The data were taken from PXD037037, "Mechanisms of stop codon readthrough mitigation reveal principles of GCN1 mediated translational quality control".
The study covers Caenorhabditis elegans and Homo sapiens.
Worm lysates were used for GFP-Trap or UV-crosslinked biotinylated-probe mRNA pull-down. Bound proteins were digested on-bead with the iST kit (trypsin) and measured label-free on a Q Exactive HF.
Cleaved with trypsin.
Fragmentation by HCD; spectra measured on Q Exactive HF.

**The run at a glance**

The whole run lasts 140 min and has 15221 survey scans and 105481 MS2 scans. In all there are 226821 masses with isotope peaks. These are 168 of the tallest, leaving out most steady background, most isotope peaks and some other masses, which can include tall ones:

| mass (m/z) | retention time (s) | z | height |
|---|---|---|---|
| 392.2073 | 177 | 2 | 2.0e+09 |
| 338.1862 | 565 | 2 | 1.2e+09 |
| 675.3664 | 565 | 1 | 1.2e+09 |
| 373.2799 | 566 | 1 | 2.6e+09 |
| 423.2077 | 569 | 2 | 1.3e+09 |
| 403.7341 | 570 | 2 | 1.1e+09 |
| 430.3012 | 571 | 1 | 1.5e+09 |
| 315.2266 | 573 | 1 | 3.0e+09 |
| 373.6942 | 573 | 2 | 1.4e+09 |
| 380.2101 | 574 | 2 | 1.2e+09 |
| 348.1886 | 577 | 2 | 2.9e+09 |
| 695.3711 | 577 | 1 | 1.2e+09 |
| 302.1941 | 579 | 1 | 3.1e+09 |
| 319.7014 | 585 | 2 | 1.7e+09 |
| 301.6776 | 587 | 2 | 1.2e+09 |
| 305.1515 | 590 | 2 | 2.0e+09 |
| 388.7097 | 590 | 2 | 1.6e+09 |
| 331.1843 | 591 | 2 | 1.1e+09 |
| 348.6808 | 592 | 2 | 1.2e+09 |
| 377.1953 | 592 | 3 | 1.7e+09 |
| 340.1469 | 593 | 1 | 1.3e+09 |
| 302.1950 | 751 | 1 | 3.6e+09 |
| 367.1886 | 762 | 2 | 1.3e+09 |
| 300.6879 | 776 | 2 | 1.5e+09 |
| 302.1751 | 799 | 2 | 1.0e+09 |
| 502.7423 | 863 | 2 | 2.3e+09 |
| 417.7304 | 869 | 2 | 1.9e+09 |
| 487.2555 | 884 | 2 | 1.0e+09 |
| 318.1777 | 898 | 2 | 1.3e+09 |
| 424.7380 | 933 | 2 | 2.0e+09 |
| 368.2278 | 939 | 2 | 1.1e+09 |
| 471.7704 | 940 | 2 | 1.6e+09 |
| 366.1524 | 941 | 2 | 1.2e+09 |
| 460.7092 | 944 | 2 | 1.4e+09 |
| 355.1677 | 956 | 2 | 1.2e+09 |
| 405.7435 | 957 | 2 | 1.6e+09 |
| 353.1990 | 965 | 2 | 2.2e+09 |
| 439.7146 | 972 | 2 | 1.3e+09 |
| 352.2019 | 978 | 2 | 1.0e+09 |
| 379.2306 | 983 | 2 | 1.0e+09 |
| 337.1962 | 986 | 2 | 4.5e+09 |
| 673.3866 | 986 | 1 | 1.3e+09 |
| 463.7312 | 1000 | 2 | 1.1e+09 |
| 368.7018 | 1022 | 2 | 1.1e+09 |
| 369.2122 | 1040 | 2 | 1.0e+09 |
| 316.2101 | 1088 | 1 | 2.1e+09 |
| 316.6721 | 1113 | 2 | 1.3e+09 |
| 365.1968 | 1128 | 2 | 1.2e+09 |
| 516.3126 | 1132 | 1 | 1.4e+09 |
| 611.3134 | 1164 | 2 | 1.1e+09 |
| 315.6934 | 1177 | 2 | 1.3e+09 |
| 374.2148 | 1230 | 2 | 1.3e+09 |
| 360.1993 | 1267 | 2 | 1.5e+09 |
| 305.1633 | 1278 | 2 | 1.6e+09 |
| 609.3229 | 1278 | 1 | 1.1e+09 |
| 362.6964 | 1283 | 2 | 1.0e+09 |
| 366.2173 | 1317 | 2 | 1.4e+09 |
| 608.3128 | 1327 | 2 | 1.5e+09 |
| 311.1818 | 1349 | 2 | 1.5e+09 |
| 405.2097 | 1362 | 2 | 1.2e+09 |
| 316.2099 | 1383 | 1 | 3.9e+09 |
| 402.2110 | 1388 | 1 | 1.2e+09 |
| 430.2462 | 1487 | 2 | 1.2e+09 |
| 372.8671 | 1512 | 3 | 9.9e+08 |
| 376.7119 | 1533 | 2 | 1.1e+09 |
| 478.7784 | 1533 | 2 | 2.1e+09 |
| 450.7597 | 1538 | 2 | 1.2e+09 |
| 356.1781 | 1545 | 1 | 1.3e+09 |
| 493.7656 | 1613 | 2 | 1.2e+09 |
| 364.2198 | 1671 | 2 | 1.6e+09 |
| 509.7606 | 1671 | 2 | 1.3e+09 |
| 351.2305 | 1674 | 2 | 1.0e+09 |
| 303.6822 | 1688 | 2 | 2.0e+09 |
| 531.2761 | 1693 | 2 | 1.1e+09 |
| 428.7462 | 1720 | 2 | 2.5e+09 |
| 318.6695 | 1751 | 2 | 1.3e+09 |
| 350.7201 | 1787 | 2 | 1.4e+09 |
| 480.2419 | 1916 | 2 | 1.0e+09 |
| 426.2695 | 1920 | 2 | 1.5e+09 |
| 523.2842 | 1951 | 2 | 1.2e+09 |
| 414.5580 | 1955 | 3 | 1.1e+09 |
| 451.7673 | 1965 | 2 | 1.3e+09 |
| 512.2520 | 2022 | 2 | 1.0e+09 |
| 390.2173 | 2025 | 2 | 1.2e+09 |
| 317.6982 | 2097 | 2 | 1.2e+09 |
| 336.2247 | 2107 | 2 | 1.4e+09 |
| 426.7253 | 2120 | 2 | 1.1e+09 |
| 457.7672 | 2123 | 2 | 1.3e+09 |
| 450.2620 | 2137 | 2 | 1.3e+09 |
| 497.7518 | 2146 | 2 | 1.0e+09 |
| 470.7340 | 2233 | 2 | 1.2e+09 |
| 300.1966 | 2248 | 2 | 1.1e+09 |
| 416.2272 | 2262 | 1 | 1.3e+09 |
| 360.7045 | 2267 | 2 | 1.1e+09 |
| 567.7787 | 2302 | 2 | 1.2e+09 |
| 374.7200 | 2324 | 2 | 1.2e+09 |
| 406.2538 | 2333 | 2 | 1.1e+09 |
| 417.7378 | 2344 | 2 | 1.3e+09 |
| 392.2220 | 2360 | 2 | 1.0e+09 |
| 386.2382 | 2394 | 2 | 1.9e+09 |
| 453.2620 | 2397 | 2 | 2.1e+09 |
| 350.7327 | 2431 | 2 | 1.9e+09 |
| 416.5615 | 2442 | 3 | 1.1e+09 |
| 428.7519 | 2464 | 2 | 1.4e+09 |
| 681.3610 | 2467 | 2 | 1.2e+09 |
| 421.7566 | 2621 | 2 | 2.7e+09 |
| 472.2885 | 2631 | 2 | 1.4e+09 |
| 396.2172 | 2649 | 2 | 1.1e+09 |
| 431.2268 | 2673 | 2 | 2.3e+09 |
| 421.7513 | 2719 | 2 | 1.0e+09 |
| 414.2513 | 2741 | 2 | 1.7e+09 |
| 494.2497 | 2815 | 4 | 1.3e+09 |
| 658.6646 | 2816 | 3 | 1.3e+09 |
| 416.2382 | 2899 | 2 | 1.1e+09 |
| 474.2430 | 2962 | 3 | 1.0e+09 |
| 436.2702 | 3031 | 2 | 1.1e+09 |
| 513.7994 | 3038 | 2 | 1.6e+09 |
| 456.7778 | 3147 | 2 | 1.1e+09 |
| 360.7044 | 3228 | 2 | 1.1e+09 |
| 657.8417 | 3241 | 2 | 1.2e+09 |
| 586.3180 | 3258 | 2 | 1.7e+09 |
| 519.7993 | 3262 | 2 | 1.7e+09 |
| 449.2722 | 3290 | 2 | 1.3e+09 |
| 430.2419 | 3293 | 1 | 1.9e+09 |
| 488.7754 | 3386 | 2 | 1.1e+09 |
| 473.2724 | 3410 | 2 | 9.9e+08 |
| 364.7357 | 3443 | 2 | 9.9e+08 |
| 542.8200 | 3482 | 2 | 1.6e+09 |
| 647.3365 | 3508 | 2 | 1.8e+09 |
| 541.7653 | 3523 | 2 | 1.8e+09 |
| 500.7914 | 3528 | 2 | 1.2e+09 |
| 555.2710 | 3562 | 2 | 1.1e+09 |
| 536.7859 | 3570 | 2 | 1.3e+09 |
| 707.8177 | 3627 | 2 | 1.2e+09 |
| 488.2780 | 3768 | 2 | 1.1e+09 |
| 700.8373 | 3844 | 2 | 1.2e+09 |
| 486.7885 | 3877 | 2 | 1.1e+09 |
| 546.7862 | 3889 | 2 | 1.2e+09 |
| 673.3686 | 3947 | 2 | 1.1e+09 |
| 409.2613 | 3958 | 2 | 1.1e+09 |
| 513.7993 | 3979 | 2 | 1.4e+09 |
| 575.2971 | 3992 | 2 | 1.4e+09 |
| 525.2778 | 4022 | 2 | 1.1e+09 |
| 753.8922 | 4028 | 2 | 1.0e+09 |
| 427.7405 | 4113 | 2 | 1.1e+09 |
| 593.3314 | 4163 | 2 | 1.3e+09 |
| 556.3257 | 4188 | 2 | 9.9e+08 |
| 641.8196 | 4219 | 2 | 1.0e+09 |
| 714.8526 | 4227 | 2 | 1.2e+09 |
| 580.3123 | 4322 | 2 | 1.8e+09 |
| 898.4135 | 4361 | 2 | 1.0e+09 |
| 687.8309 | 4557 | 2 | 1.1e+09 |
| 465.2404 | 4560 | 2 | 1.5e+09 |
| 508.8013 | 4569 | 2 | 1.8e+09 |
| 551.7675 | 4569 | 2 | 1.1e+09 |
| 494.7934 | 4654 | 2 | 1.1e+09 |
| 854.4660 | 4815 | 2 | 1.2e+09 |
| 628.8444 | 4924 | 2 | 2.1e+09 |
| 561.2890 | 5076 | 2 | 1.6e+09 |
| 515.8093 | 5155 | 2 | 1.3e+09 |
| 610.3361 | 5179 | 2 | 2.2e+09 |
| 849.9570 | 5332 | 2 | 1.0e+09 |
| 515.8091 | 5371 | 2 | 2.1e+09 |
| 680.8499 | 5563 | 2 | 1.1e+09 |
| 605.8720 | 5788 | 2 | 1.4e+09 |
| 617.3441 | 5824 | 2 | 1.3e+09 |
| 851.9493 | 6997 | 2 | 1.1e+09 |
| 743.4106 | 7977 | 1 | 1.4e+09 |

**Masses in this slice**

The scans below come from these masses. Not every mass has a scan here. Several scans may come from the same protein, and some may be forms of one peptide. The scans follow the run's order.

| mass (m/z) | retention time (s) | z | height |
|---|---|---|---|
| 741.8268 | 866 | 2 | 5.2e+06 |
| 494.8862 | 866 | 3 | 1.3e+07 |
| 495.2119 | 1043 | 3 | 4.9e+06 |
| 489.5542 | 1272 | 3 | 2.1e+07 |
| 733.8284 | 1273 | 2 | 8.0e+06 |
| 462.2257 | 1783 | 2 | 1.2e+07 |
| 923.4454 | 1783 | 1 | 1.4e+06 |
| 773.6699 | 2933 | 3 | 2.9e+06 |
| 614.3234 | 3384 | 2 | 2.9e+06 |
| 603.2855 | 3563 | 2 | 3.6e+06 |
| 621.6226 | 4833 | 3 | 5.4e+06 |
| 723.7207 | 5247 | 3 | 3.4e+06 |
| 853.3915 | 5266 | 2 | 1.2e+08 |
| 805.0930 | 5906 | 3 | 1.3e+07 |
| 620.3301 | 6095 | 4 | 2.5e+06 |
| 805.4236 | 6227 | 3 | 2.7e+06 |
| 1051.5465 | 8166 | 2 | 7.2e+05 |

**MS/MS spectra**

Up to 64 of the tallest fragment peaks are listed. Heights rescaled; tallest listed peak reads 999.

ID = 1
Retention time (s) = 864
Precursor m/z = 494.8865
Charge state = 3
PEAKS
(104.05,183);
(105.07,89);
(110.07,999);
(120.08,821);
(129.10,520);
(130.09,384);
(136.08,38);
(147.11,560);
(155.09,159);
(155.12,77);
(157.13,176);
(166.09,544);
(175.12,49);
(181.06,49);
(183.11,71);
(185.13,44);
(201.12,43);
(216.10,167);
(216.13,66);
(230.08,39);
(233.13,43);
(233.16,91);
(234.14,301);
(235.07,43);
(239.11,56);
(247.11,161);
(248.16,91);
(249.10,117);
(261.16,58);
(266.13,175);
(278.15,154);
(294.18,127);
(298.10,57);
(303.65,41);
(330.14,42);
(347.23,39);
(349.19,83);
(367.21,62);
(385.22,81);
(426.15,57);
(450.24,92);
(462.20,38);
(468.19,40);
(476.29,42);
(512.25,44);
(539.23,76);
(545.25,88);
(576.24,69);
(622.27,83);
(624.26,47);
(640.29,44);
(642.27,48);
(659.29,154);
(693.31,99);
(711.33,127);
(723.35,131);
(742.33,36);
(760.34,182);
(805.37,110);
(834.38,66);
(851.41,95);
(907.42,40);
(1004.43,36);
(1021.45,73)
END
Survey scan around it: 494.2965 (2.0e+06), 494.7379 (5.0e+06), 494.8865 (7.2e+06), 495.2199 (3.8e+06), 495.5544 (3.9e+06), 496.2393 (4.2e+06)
Proposed peptide: VM[Oxidation]SQNFTNC[Carbamidomethyl]HTK, almost certain, 99%
Fragment assignments:
  104.05 M immonium
  110.07 H immonium
  120.08 F immonium
  129.10 y1-H2O
  130.09 y1-NH3
  147.11 y1
  183.11 b2-CH4SO
  216.10 int(SQ)
  235.07 int(M[Oxidation]S)
  239.11 int(HT)
  247.11 b2
  248.16 y2
  298.10 int(C[Carbamidomethyl]H)
  330.14 int(SQN)
  367.21 y3-H2O
  385.22 y3
  462.20 b4
  512.25 b5-CH4SO
  545.25 y4
  642.27 y5-NH3
  659.29 y5
  742.33 y6-H2O
  760.34 y6
  907.42 y7
  1004.43 y8-NH3
  1021.45 y8

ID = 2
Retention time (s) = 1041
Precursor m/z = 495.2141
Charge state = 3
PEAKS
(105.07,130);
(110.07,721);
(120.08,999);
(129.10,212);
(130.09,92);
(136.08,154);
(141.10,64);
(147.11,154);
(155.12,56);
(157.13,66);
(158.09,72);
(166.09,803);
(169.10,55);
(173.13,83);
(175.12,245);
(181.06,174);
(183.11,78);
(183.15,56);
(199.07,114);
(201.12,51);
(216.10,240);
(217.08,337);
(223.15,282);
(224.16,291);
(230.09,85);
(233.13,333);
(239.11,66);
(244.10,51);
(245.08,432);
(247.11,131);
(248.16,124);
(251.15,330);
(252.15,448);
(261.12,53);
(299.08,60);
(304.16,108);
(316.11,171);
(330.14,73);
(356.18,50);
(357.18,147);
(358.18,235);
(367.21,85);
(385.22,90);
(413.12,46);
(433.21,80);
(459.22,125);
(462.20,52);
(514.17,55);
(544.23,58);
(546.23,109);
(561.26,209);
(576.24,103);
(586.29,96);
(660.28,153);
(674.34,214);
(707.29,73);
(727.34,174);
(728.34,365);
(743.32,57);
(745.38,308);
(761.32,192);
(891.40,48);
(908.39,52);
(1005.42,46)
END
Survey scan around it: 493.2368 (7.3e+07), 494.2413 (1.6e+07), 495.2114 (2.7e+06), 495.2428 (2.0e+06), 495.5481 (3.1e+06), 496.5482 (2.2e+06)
Against scan 1, the neutral mass is about 0.98 Da heavier. Recurring here: scan 1's b2, b4, y1, y2 and y3. Moved by the same mass: scan 1's y5 to 660.28, y6 to 761.32, y7 to 908.39.
Proposed peptide: VM[Oxidation]SQNFTN[Deamidated]C[Carbamidomethyl]HTK, almost certain, 98%
Fragment assignments:
  110.07 H immonium
  120.08 F immonium
  129.10 y1-H2O
  130.09 y1-NH3
  147.11 y1
  183.11 b2-CH4SO
  247.11 b2
  248.16 y2
  330.14 int(SQN)
  367.21 y3-H2O
  385.22 y3
  413.12 int(N[Deamidated]C[Carbamidomethyl]H)
  462.20 b4
  514.17 int(TN[Deamidated]C[Carbamidomethyl]H)
  576.24 b5
  660.28 y5
  743.32 y6-H2O
  761.32 y6
  908.39 y7
  1005.42 y8-NH3

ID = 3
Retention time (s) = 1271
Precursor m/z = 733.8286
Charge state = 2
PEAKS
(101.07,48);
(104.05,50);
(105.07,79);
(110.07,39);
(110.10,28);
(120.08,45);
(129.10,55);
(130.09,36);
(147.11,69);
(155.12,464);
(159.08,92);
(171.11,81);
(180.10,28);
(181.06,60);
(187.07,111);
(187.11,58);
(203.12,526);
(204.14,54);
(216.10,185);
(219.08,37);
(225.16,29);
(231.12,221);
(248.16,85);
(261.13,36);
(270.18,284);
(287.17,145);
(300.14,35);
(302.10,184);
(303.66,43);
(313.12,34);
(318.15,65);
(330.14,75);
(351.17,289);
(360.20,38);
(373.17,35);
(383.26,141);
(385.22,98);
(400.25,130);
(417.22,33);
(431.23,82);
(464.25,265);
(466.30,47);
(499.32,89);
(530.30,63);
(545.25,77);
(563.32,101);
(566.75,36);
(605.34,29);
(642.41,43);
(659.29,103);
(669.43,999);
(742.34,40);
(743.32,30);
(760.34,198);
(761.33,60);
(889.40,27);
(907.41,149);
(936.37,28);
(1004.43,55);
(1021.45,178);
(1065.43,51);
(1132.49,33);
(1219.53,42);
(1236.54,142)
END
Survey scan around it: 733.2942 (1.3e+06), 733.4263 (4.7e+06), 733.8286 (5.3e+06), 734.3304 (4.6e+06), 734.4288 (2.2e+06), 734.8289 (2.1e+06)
Relative to scan 1, this peptide measures about 16.00 Da lighter. The peaks in common include scan 1's y1, y2, y3, y4, y5, y6, y7 and y8. Shifted by that mass: that scan's b2 to 231.12.
Proposed peptide: VMSQNFTNC[Carbamidomethyl]HTK, almost certain, 99%
Fragment assignments:
  101.07 Q immonium
  104.05 M immonium
  110.07 H immonium
  120.08 F immonium
  129.10 y1-H2O
  130.09 y1-NH3
  147.11 y1
  203.12 a2
  231.12 b2
  248.16 y2
  300.14 b3-H2O
  318.15 b3
  330.14 int(SQN)
  385.22 y3
  545.25 y4
  566.75 y9-NH3++
  659.29 y5
  742.34 y6-H2O
  743.32 y6-NH3
  760.34 y6
  889.40 y7-H2O
  907.41 y7
  1021.45 y8
  1132.49 y9-NH3
  1236.54 y10

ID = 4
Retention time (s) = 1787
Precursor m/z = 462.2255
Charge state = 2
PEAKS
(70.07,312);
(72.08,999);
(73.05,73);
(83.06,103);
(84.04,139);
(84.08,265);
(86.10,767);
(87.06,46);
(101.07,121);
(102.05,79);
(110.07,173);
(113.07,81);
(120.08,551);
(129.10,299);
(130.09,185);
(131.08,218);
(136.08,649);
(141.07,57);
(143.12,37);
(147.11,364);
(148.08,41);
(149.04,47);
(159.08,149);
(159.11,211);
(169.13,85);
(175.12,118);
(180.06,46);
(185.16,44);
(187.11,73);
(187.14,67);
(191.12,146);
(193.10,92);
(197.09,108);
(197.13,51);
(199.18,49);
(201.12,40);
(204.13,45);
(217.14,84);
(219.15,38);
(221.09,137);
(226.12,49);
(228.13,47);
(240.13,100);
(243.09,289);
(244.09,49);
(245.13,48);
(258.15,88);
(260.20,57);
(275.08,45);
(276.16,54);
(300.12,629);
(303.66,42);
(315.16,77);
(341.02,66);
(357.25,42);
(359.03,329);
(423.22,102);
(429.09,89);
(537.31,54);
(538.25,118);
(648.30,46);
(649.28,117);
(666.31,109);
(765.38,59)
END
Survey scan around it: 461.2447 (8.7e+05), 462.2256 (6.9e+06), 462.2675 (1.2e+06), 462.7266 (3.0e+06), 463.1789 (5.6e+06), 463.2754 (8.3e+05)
Proposed peptide: ASVQDFEK, almost certain, 99%
Fragment assignments:
  72.08 V immonium
  84.04 E-H2O immonium
  84.08 K-NH3 immonium
  101.07 Q immonium
  102.05 E immonium
  120.08 F immonium
  129.10 y1-H2O
  130.09 y1-NH3
  131.08 a2
  141.07 b2-H2O
  147.11 y1
  159.08 b2
  240.13 b3-H2O
  258.15 b3
  276.16 y2
  315.16 int(SVQ)
  423.22 y3
  538.25 y4
  648.30 b6
  649.28 y5-NH3
  666.31 y5
  765.38 y6

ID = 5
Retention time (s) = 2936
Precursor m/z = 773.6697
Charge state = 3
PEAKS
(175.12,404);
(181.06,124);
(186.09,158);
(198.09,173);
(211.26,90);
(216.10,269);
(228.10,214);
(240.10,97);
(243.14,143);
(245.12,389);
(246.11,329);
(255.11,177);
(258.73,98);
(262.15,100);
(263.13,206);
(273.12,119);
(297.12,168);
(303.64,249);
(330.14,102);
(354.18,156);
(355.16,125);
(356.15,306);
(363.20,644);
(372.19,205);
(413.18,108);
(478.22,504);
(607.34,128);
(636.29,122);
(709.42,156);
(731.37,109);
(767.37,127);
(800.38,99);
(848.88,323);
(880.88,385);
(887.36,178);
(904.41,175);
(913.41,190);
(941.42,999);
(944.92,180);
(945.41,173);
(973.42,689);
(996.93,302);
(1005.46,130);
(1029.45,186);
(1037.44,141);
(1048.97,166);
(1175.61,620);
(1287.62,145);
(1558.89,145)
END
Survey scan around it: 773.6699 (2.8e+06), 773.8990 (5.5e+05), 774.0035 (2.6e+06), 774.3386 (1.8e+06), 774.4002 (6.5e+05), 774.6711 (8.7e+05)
Proposed peptide: TGSQGQC[Carbamidomethyl]TQ[Deamidated]VRVEFM[Oxidation]DDTSR, more likely than not, 80%; or TGSQGQ[Deamidated]C[Carbamidomethyl]TQVRVEFM[Oxidation]DDTSR, less likely, 15%
Fragment assignments, taking the likeliest candidate:
  175.12 y1
  186.09 int(QG)
  198.09 int(SQ-H2O)
  216.10 int(SQ)
  228.10 b3-H2O
  245.12 y2-NH3
  246.11 b3
  255.11 int(GSQ-H2O)
  262.15 y2
  273.12 int(GSQ)
  330.14 int(GSQG)
  356.15 b4-H2O
  363.20 y3
  413.18 b5-H2O
  478.22 y4
  636.29 y10++
  848.88 y14-CH4SO++
  880.88 y14++
  887.36 y7
  941.42 y16-CH4SO++
  973.42 y16++
  1037.44 y17++

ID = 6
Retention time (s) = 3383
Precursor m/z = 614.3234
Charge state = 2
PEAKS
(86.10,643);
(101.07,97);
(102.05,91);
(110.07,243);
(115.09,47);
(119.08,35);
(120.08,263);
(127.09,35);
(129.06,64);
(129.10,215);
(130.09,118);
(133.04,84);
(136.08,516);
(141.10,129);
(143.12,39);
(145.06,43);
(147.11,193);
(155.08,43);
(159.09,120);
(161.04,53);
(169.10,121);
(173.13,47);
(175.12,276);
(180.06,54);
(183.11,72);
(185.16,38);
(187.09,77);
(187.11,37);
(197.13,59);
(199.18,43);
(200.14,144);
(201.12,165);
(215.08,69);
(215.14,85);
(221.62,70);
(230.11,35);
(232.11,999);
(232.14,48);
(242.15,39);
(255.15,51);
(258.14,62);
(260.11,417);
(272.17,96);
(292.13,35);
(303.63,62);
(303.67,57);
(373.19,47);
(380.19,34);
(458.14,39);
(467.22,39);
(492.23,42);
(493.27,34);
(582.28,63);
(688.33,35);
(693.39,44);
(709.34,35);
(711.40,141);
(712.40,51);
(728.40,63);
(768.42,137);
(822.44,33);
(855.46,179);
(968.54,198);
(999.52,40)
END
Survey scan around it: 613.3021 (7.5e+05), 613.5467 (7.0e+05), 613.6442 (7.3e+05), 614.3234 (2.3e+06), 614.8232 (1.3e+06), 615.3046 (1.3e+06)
Proposed peptide: C[Carbamidomethyl]VLSGPPQLEK, almost certain, 99%
Fragment assignments:
  86.10 L/I immonium
  101.07 Q immonium
  102.05 E immonium
  127.09 int(GP-CO)
  129.10 y1-H2O
  130.09 y1-NH3
  133.04 a1
  145.06 int(SG)
  147.11 y1
  155.08 int(GP)
  173.13 int(LS-CO)
  183.11 int(LS-H2O)
  201.12 int(LS)
  232.11 a2
  242.15 int(QL)
  258.14 y2-H2O
  260.11 b2
  373.19 b3
  380.19 int(GPPQ)
  693.39 y6-H2O
  711.40 y6
  768.42 y7
  855.46 y8
  968.54 y9

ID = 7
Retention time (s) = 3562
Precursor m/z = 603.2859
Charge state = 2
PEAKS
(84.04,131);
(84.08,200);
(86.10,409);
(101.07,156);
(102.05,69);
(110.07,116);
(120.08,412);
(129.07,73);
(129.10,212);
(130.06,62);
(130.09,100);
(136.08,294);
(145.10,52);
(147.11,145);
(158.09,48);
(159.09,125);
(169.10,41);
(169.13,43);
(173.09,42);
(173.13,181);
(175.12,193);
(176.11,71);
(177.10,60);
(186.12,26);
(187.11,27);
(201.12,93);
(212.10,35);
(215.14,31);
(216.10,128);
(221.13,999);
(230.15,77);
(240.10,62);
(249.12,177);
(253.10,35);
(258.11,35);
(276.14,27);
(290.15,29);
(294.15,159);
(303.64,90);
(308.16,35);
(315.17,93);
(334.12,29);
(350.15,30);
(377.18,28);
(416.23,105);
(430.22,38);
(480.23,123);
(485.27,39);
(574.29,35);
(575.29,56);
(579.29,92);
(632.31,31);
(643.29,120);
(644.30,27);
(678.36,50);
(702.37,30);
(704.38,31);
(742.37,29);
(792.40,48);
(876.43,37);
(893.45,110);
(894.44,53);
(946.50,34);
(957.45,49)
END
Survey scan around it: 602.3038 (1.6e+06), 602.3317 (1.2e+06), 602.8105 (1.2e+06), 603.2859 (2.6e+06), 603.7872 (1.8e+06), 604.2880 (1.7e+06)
Proposed peptide: TFTNVYWM[Oxidation]K, almost certain, 99%
Fragment assignments:
  84.08 K-NH3 immonium
  120.08 F immonium
  129.10 y1-H2O
  130.09 y1-NH3
  136.08 Y immonium
  147.11 y1
  159.09 W immonium
  216.10 int(TN)
  221.13 a2
  230.15 y2-CH4SO
  249.12 b2
  276.14 y2-H2O
  294.15 y2
  315.17 int(TNV)
  334.12 int(WM[Oxidation])
  350.15 int(YW)
  377.18 int(NVY)
  416.23 y3-CH4SO
  480.23 y3
  579.29 y4-CH4SO
  643.29 y4
  678.36 y5-CH4SO
  742.37 y5
  792.40 y6-CH4SO
  893.45 y7-CH4SO
  957.45 y7

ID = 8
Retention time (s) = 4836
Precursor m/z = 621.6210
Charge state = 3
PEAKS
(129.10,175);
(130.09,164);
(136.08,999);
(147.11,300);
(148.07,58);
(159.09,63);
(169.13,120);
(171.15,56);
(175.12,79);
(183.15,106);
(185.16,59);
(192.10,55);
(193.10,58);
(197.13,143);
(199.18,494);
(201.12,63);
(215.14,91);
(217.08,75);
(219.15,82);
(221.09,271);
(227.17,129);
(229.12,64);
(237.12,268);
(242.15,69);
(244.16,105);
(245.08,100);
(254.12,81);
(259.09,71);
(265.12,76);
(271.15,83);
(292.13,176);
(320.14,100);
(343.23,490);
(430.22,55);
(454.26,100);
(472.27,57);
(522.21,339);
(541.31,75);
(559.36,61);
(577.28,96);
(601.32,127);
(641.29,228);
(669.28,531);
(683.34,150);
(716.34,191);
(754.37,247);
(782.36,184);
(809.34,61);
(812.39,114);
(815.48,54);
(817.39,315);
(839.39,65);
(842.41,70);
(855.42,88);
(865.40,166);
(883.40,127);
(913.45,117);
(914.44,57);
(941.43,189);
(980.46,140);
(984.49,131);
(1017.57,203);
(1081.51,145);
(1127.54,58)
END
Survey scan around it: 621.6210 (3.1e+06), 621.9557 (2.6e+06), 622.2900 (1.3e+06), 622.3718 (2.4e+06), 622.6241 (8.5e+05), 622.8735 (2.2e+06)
Proposed peptide: unidentified

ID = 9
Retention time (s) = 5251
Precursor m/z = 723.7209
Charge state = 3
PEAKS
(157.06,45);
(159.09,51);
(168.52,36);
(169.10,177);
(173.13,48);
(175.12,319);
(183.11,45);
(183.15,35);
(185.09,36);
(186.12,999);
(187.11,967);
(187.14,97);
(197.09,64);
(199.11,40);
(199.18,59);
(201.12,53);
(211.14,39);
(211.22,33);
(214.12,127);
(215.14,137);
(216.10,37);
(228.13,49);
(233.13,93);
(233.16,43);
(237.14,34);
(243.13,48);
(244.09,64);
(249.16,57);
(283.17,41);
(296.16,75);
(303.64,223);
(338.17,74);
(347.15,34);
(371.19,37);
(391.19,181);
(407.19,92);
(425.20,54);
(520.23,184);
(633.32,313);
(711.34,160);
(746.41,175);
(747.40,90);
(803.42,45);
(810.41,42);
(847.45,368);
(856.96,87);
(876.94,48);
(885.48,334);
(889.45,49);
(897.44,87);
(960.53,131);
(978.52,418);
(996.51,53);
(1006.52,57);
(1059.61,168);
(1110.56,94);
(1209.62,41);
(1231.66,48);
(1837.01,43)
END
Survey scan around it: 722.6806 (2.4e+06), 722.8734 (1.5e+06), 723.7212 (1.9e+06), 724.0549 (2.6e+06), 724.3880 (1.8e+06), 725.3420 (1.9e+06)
Proposed peptide: NVK[Carboxymethyl]GPVREGDVLTLLESER, more likely than not, 75%
Fragment assignments:
  175.12 y1
  186.12 a2
  187.14 int(LT-CO)
  197.09 b2-NH3
  214.12 b2
  215.14 int(LT)
  243.13 int(LE)
  391.19 y3
  520.23 y4
  633.32 y5
  746.41 y6
  847.45 y7
  856.96 y15++
  885.48 y16++
  960.53 y8
  978.52 y17++
  1059.61 y9
  1110.56 b10
  1209.62 b11
  1231.66 y11

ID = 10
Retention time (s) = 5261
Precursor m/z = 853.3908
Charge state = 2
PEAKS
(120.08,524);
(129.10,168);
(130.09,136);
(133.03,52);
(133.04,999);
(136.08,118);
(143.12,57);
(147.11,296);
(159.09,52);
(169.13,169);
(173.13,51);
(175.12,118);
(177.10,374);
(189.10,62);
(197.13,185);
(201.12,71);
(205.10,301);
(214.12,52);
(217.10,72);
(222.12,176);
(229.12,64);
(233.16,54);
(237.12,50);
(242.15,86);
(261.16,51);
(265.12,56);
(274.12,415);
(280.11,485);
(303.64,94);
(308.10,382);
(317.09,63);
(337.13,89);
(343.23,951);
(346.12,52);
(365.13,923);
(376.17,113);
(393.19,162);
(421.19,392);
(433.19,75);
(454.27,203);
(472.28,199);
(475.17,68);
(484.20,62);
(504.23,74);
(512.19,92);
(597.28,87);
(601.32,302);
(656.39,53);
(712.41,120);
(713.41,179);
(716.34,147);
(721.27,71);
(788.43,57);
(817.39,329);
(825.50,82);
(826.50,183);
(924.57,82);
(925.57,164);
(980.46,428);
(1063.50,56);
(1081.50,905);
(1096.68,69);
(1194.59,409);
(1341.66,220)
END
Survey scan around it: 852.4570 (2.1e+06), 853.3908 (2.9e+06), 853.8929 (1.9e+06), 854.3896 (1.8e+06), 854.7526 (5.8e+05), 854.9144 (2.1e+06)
Proposed peptide: GFC[Carbamidomethyl]FITYTDEEPVK, almost certain, 99%
Fragment assignments:
  120.08 F immonium
  129.10 y1-H2O
  130.09 y1-NH3
  133.04 C(cam) immonium
  136.08 Y immonium
  147.11 y1
  169.13 int(PV-CO)
  177.10 a2
  197.13 int(PV)
  205.10 b2
  233.16 int(FI-CO)
  237.12 int(TY-CO)
  261.16 int(FI)
  265.12 int(TY)
  280.11 int(FC[Carbamidomethyl]-CO)
  308.10 int(FC[Carbamidomethyl])
  337.13 a3
  343.23 y3
  365.13 b3
  421.19 int(C[Carbamidomethyl]FI)
  454.27 y4-H2O
  472.28 y4
  475.17 int(TDEE)
  484.20 a4
  512.19 b4
  601.32 y5
  716.34 y6
  817.39 y7
  980.46 y8
  1063.50 y9-H2O
  1081.50 y9
  1194.59 y10
  1341.66 y11

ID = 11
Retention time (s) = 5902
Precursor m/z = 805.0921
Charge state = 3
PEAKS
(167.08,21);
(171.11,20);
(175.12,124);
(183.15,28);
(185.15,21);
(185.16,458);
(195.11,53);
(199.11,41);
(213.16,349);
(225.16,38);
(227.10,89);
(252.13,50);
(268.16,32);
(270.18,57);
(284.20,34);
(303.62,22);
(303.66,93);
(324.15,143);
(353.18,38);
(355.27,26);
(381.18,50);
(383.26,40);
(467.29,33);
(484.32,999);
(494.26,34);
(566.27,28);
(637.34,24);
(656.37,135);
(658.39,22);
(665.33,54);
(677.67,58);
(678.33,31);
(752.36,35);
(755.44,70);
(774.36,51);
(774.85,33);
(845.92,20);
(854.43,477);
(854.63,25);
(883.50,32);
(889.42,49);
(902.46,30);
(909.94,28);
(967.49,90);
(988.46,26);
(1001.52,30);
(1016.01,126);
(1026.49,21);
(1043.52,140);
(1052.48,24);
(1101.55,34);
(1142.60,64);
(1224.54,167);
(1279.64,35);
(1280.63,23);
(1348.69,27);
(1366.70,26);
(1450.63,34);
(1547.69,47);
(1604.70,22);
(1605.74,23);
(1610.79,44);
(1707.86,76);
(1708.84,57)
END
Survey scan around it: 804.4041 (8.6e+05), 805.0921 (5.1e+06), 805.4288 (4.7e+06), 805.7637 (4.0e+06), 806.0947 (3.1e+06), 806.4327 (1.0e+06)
Proposed peptide: LVLGPPEPPFSHVC[Carbamidomethyl]QVGDPVLR, almost certain, 99%
Fragment assignments:
  171.11 int(LG)
  175.12 y1
  185.16 a2
  195.11 int(PP)
  199.11 int(PE-CO)
  213.16 b2
  227.10 int(PE)
  252.13 int(GPP)
  268.16 int(LGP)
  270.18 int(VLG)
  324.15 int(PPE)
  355.27 a4
  381.18 int(GPPE)
  383.26 b4
  467.29 y4-NH3
  484.32 y4
  656.37 y6
  755.44 y7
  845.92 y15-NH3++
  854.43 y15++
  883.50 y8
  909.94 y16-H2O++
  967.49 y17++
  1016.01 y18++
  1026.49 y9-NH3
  1043.52 y9
  1142.60 y10
  1279.64 y11
  1348.69 y12-H2O
  1366.70 y12
  1610.79 y14
  1707.86 y15

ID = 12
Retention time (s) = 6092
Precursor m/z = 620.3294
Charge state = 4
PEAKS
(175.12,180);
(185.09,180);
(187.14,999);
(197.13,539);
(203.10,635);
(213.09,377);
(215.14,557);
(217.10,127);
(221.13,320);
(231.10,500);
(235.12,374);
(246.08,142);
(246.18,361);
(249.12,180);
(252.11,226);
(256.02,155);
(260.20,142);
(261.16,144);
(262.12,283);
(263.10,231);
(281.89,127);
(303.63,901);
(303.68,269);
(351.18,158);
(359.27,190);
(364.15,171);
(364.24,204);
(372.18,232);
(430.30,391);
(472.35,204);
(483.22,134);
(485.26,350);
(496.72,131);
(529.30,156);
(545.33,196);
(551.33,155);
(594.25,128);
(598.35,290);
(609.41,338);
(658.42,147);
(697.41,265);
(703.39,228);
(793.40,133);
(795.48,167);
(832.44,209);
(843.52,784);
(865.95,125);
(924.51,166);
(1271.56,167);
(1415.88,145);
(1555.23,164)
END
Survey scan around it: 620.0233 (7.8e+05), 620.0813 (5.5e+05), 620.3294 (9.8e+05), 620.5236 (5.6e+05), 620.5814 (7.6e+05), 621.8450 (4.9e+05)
Proposed peptide: LTETFDFVHNVMSIPHHIIVK selected as M+1, highly likely, 85%
Fragment assignments:
  187.14 a2
  197.13 b2-H2O
  215.14 b2
  246.18 y2
  351.18 int(VHN)
  359.27 y3
  364.15 int(TFD)
  364.24 int(HII)
  372.18 int(PHH)
  472.35 y4
  485.26 int(IPHH)
  598.35 int(PHHII)
  609.41 y5
  843.52 y7

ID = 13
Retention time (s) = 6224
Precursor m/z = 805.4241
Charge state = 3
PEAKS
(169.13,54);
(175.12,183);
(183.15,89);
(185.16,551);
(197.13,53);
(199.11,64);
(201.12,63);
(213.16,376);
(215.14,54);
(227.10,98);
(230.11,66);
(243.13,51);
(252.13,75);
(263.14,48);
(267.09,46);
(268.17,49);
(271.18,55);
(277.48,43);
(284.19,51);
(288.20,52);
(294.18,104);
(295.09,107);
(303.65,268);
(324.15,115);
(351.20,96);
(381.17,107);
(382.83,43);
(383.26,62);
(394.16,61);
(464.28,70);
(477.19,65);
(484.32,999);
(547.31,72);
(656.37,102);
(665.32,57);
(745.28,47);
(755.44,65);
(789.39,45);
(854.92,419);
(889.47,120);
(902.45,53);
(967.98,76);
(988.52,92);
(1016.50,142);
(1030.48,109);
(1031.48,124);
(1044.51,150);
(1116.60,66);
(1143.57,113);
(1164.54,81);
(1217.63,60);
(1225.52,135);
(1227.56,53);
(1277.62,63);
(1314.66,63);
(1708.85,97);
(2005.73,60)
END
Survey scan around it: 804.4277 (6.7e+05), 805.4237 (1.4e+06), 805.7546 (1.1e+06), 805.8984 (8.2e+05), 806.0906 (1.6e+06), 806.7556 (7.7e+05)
Relative to scan 11, the neutral mass is about 1.00 Da heavier. The peaks in common include scan 11's b2, b4, y1, y4, y6 and y7. Moved by the same mass, divided by the ion's charge: scan 11's y9 to 1044.51, y15 to 1708.85, y15++ to 854.92, y17++ to 967.98, y18++ to 1016.50.
Proposed peptide: LVLGPPEPPFSHVC[Carbamidomethyl]Q[Deamidated]VGDPVLR, almost certain, 99%
Fragment assignments:
  169.13 int(PV-CO)
  175.12 y1
  185.16 a2
  197.13 int(PV)
  199.11 int(PE-CO)
  213.16 b2
  227.10 int(PE)
  252.13 int(GPP)
  268.17 int(LGP)
  271.18 y2-NH3
  288.20 y2
  324.15 int(PPE)
  381.17 int(GPPE)
  383.26 b4
  484.32 y4
  656.37 y6
  665.32 int(PPEPPF)
  755.44 y7
  854.92 y15++
  967.98 y17++
  1016.50 y18++
  1044.51 y9
  1116.60 b11-H2O
  1143.57 y10
  1708.85 y15

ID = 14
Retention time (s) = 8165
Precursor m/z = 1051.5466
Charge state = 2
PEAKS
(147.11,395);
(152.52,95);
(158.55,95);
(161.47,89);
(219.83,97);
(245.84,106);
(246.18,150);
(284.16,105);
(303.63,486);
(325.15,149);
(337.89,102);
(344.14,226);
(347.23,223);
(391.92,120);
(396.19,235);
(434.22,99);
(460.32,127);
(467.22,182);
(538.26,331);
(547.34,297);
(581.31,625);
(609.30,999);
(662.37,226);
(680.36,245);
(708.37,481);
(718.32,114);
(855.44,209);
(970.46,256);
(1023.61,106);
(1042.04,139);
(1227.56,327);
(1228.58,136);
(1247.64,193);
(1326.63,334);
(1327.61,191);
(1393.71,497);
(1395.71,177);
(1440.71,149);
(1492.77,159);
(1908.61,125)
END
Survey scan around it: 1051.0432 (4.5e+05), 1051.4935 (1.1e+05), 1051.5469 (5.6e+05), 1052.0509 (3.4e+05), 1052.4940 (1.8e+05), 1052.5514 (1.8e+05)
Proposed peptide: no peptide assigned

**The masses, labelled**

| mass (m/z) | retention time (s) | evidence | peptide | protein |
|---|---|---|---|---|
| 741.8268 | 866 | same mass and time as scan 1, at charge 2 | VM[Oxidation]SQNFTNC[Carbamidomethyl]HTK | G3BP1 |
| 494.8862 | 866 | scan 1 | VM[Oxidation]SQNFTNC[Carbamidomethyl]HTK | G3BP1 |
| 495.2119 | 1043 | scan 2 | VM[Oxidation]SQNFTN[Deamidated]C[Carbamidomethyl]HTK | G3BP1 |
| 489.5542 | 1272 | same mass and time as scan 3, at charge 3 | VMSQNFTNC[Carbamidomethyl]HTK | G3BP1 |
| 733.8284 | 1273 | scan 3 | VMSQNFTNC[Carbamidomethyl]HTK | G3BP1 |
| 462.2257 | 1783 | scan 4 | ASVQDFEK | MTERF3 |
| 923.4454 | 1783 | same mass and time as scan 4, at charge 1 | ASVQDFEK | MTERF3 |
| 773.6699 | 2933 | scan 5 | TGSQGQC[Carbamidomethyl]TQ[Deamidated]VRVEFM[Oxidation]DDTSR (site uncertain) | RPS28 |
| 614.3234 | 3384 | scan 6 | C[Carbamidomethyl]VLSGPPQLEK | ELAC2 |
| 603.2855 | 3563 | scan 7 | TFTNVYWM[Oxidation]K | PDF |
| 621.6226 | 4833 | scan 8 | unlabelled | - |
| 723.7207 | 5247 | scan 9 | NVK[Carboxymethyl]GPVREGDVLTLLESER (uncertain) | RPS28, if the peptide is right |
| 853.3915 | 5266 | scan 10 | GFC[Carbamidomethyl]FITYTDEEPVK | HNRNPDL |
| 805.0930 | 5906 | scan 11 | LVLGPPEPPFSHVC[Carbamidomethyl]QVGDPVLR | PDF |
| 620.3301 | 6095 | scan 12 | LTETFDFVHNVMSIPHHIIVK selected as M+1 | MTERF3 |
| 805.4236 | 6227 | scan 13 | LVLGPPEPPFSHVC[Carbamidomethyl]Q[Deamidated]VGDPVLR | PDF |
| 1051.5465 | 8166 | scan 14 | unlabelled | - |

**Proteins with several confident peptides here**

- Scans 4 and 12: 2 peptides of Transcription termination factor 3, mitochondrial (MTERF3, Q96E29, Homo sapiens). These scans cover residues 330-350 and 405-412 of its 417 residues.
- Scans 7, 11 and 13: 2 peptides of Peptide deformylase, mitochondrial (PDF, Q9HBH1, Homo sapiens). These scans cover residues 55-76 and 232-240 of its 243 residues.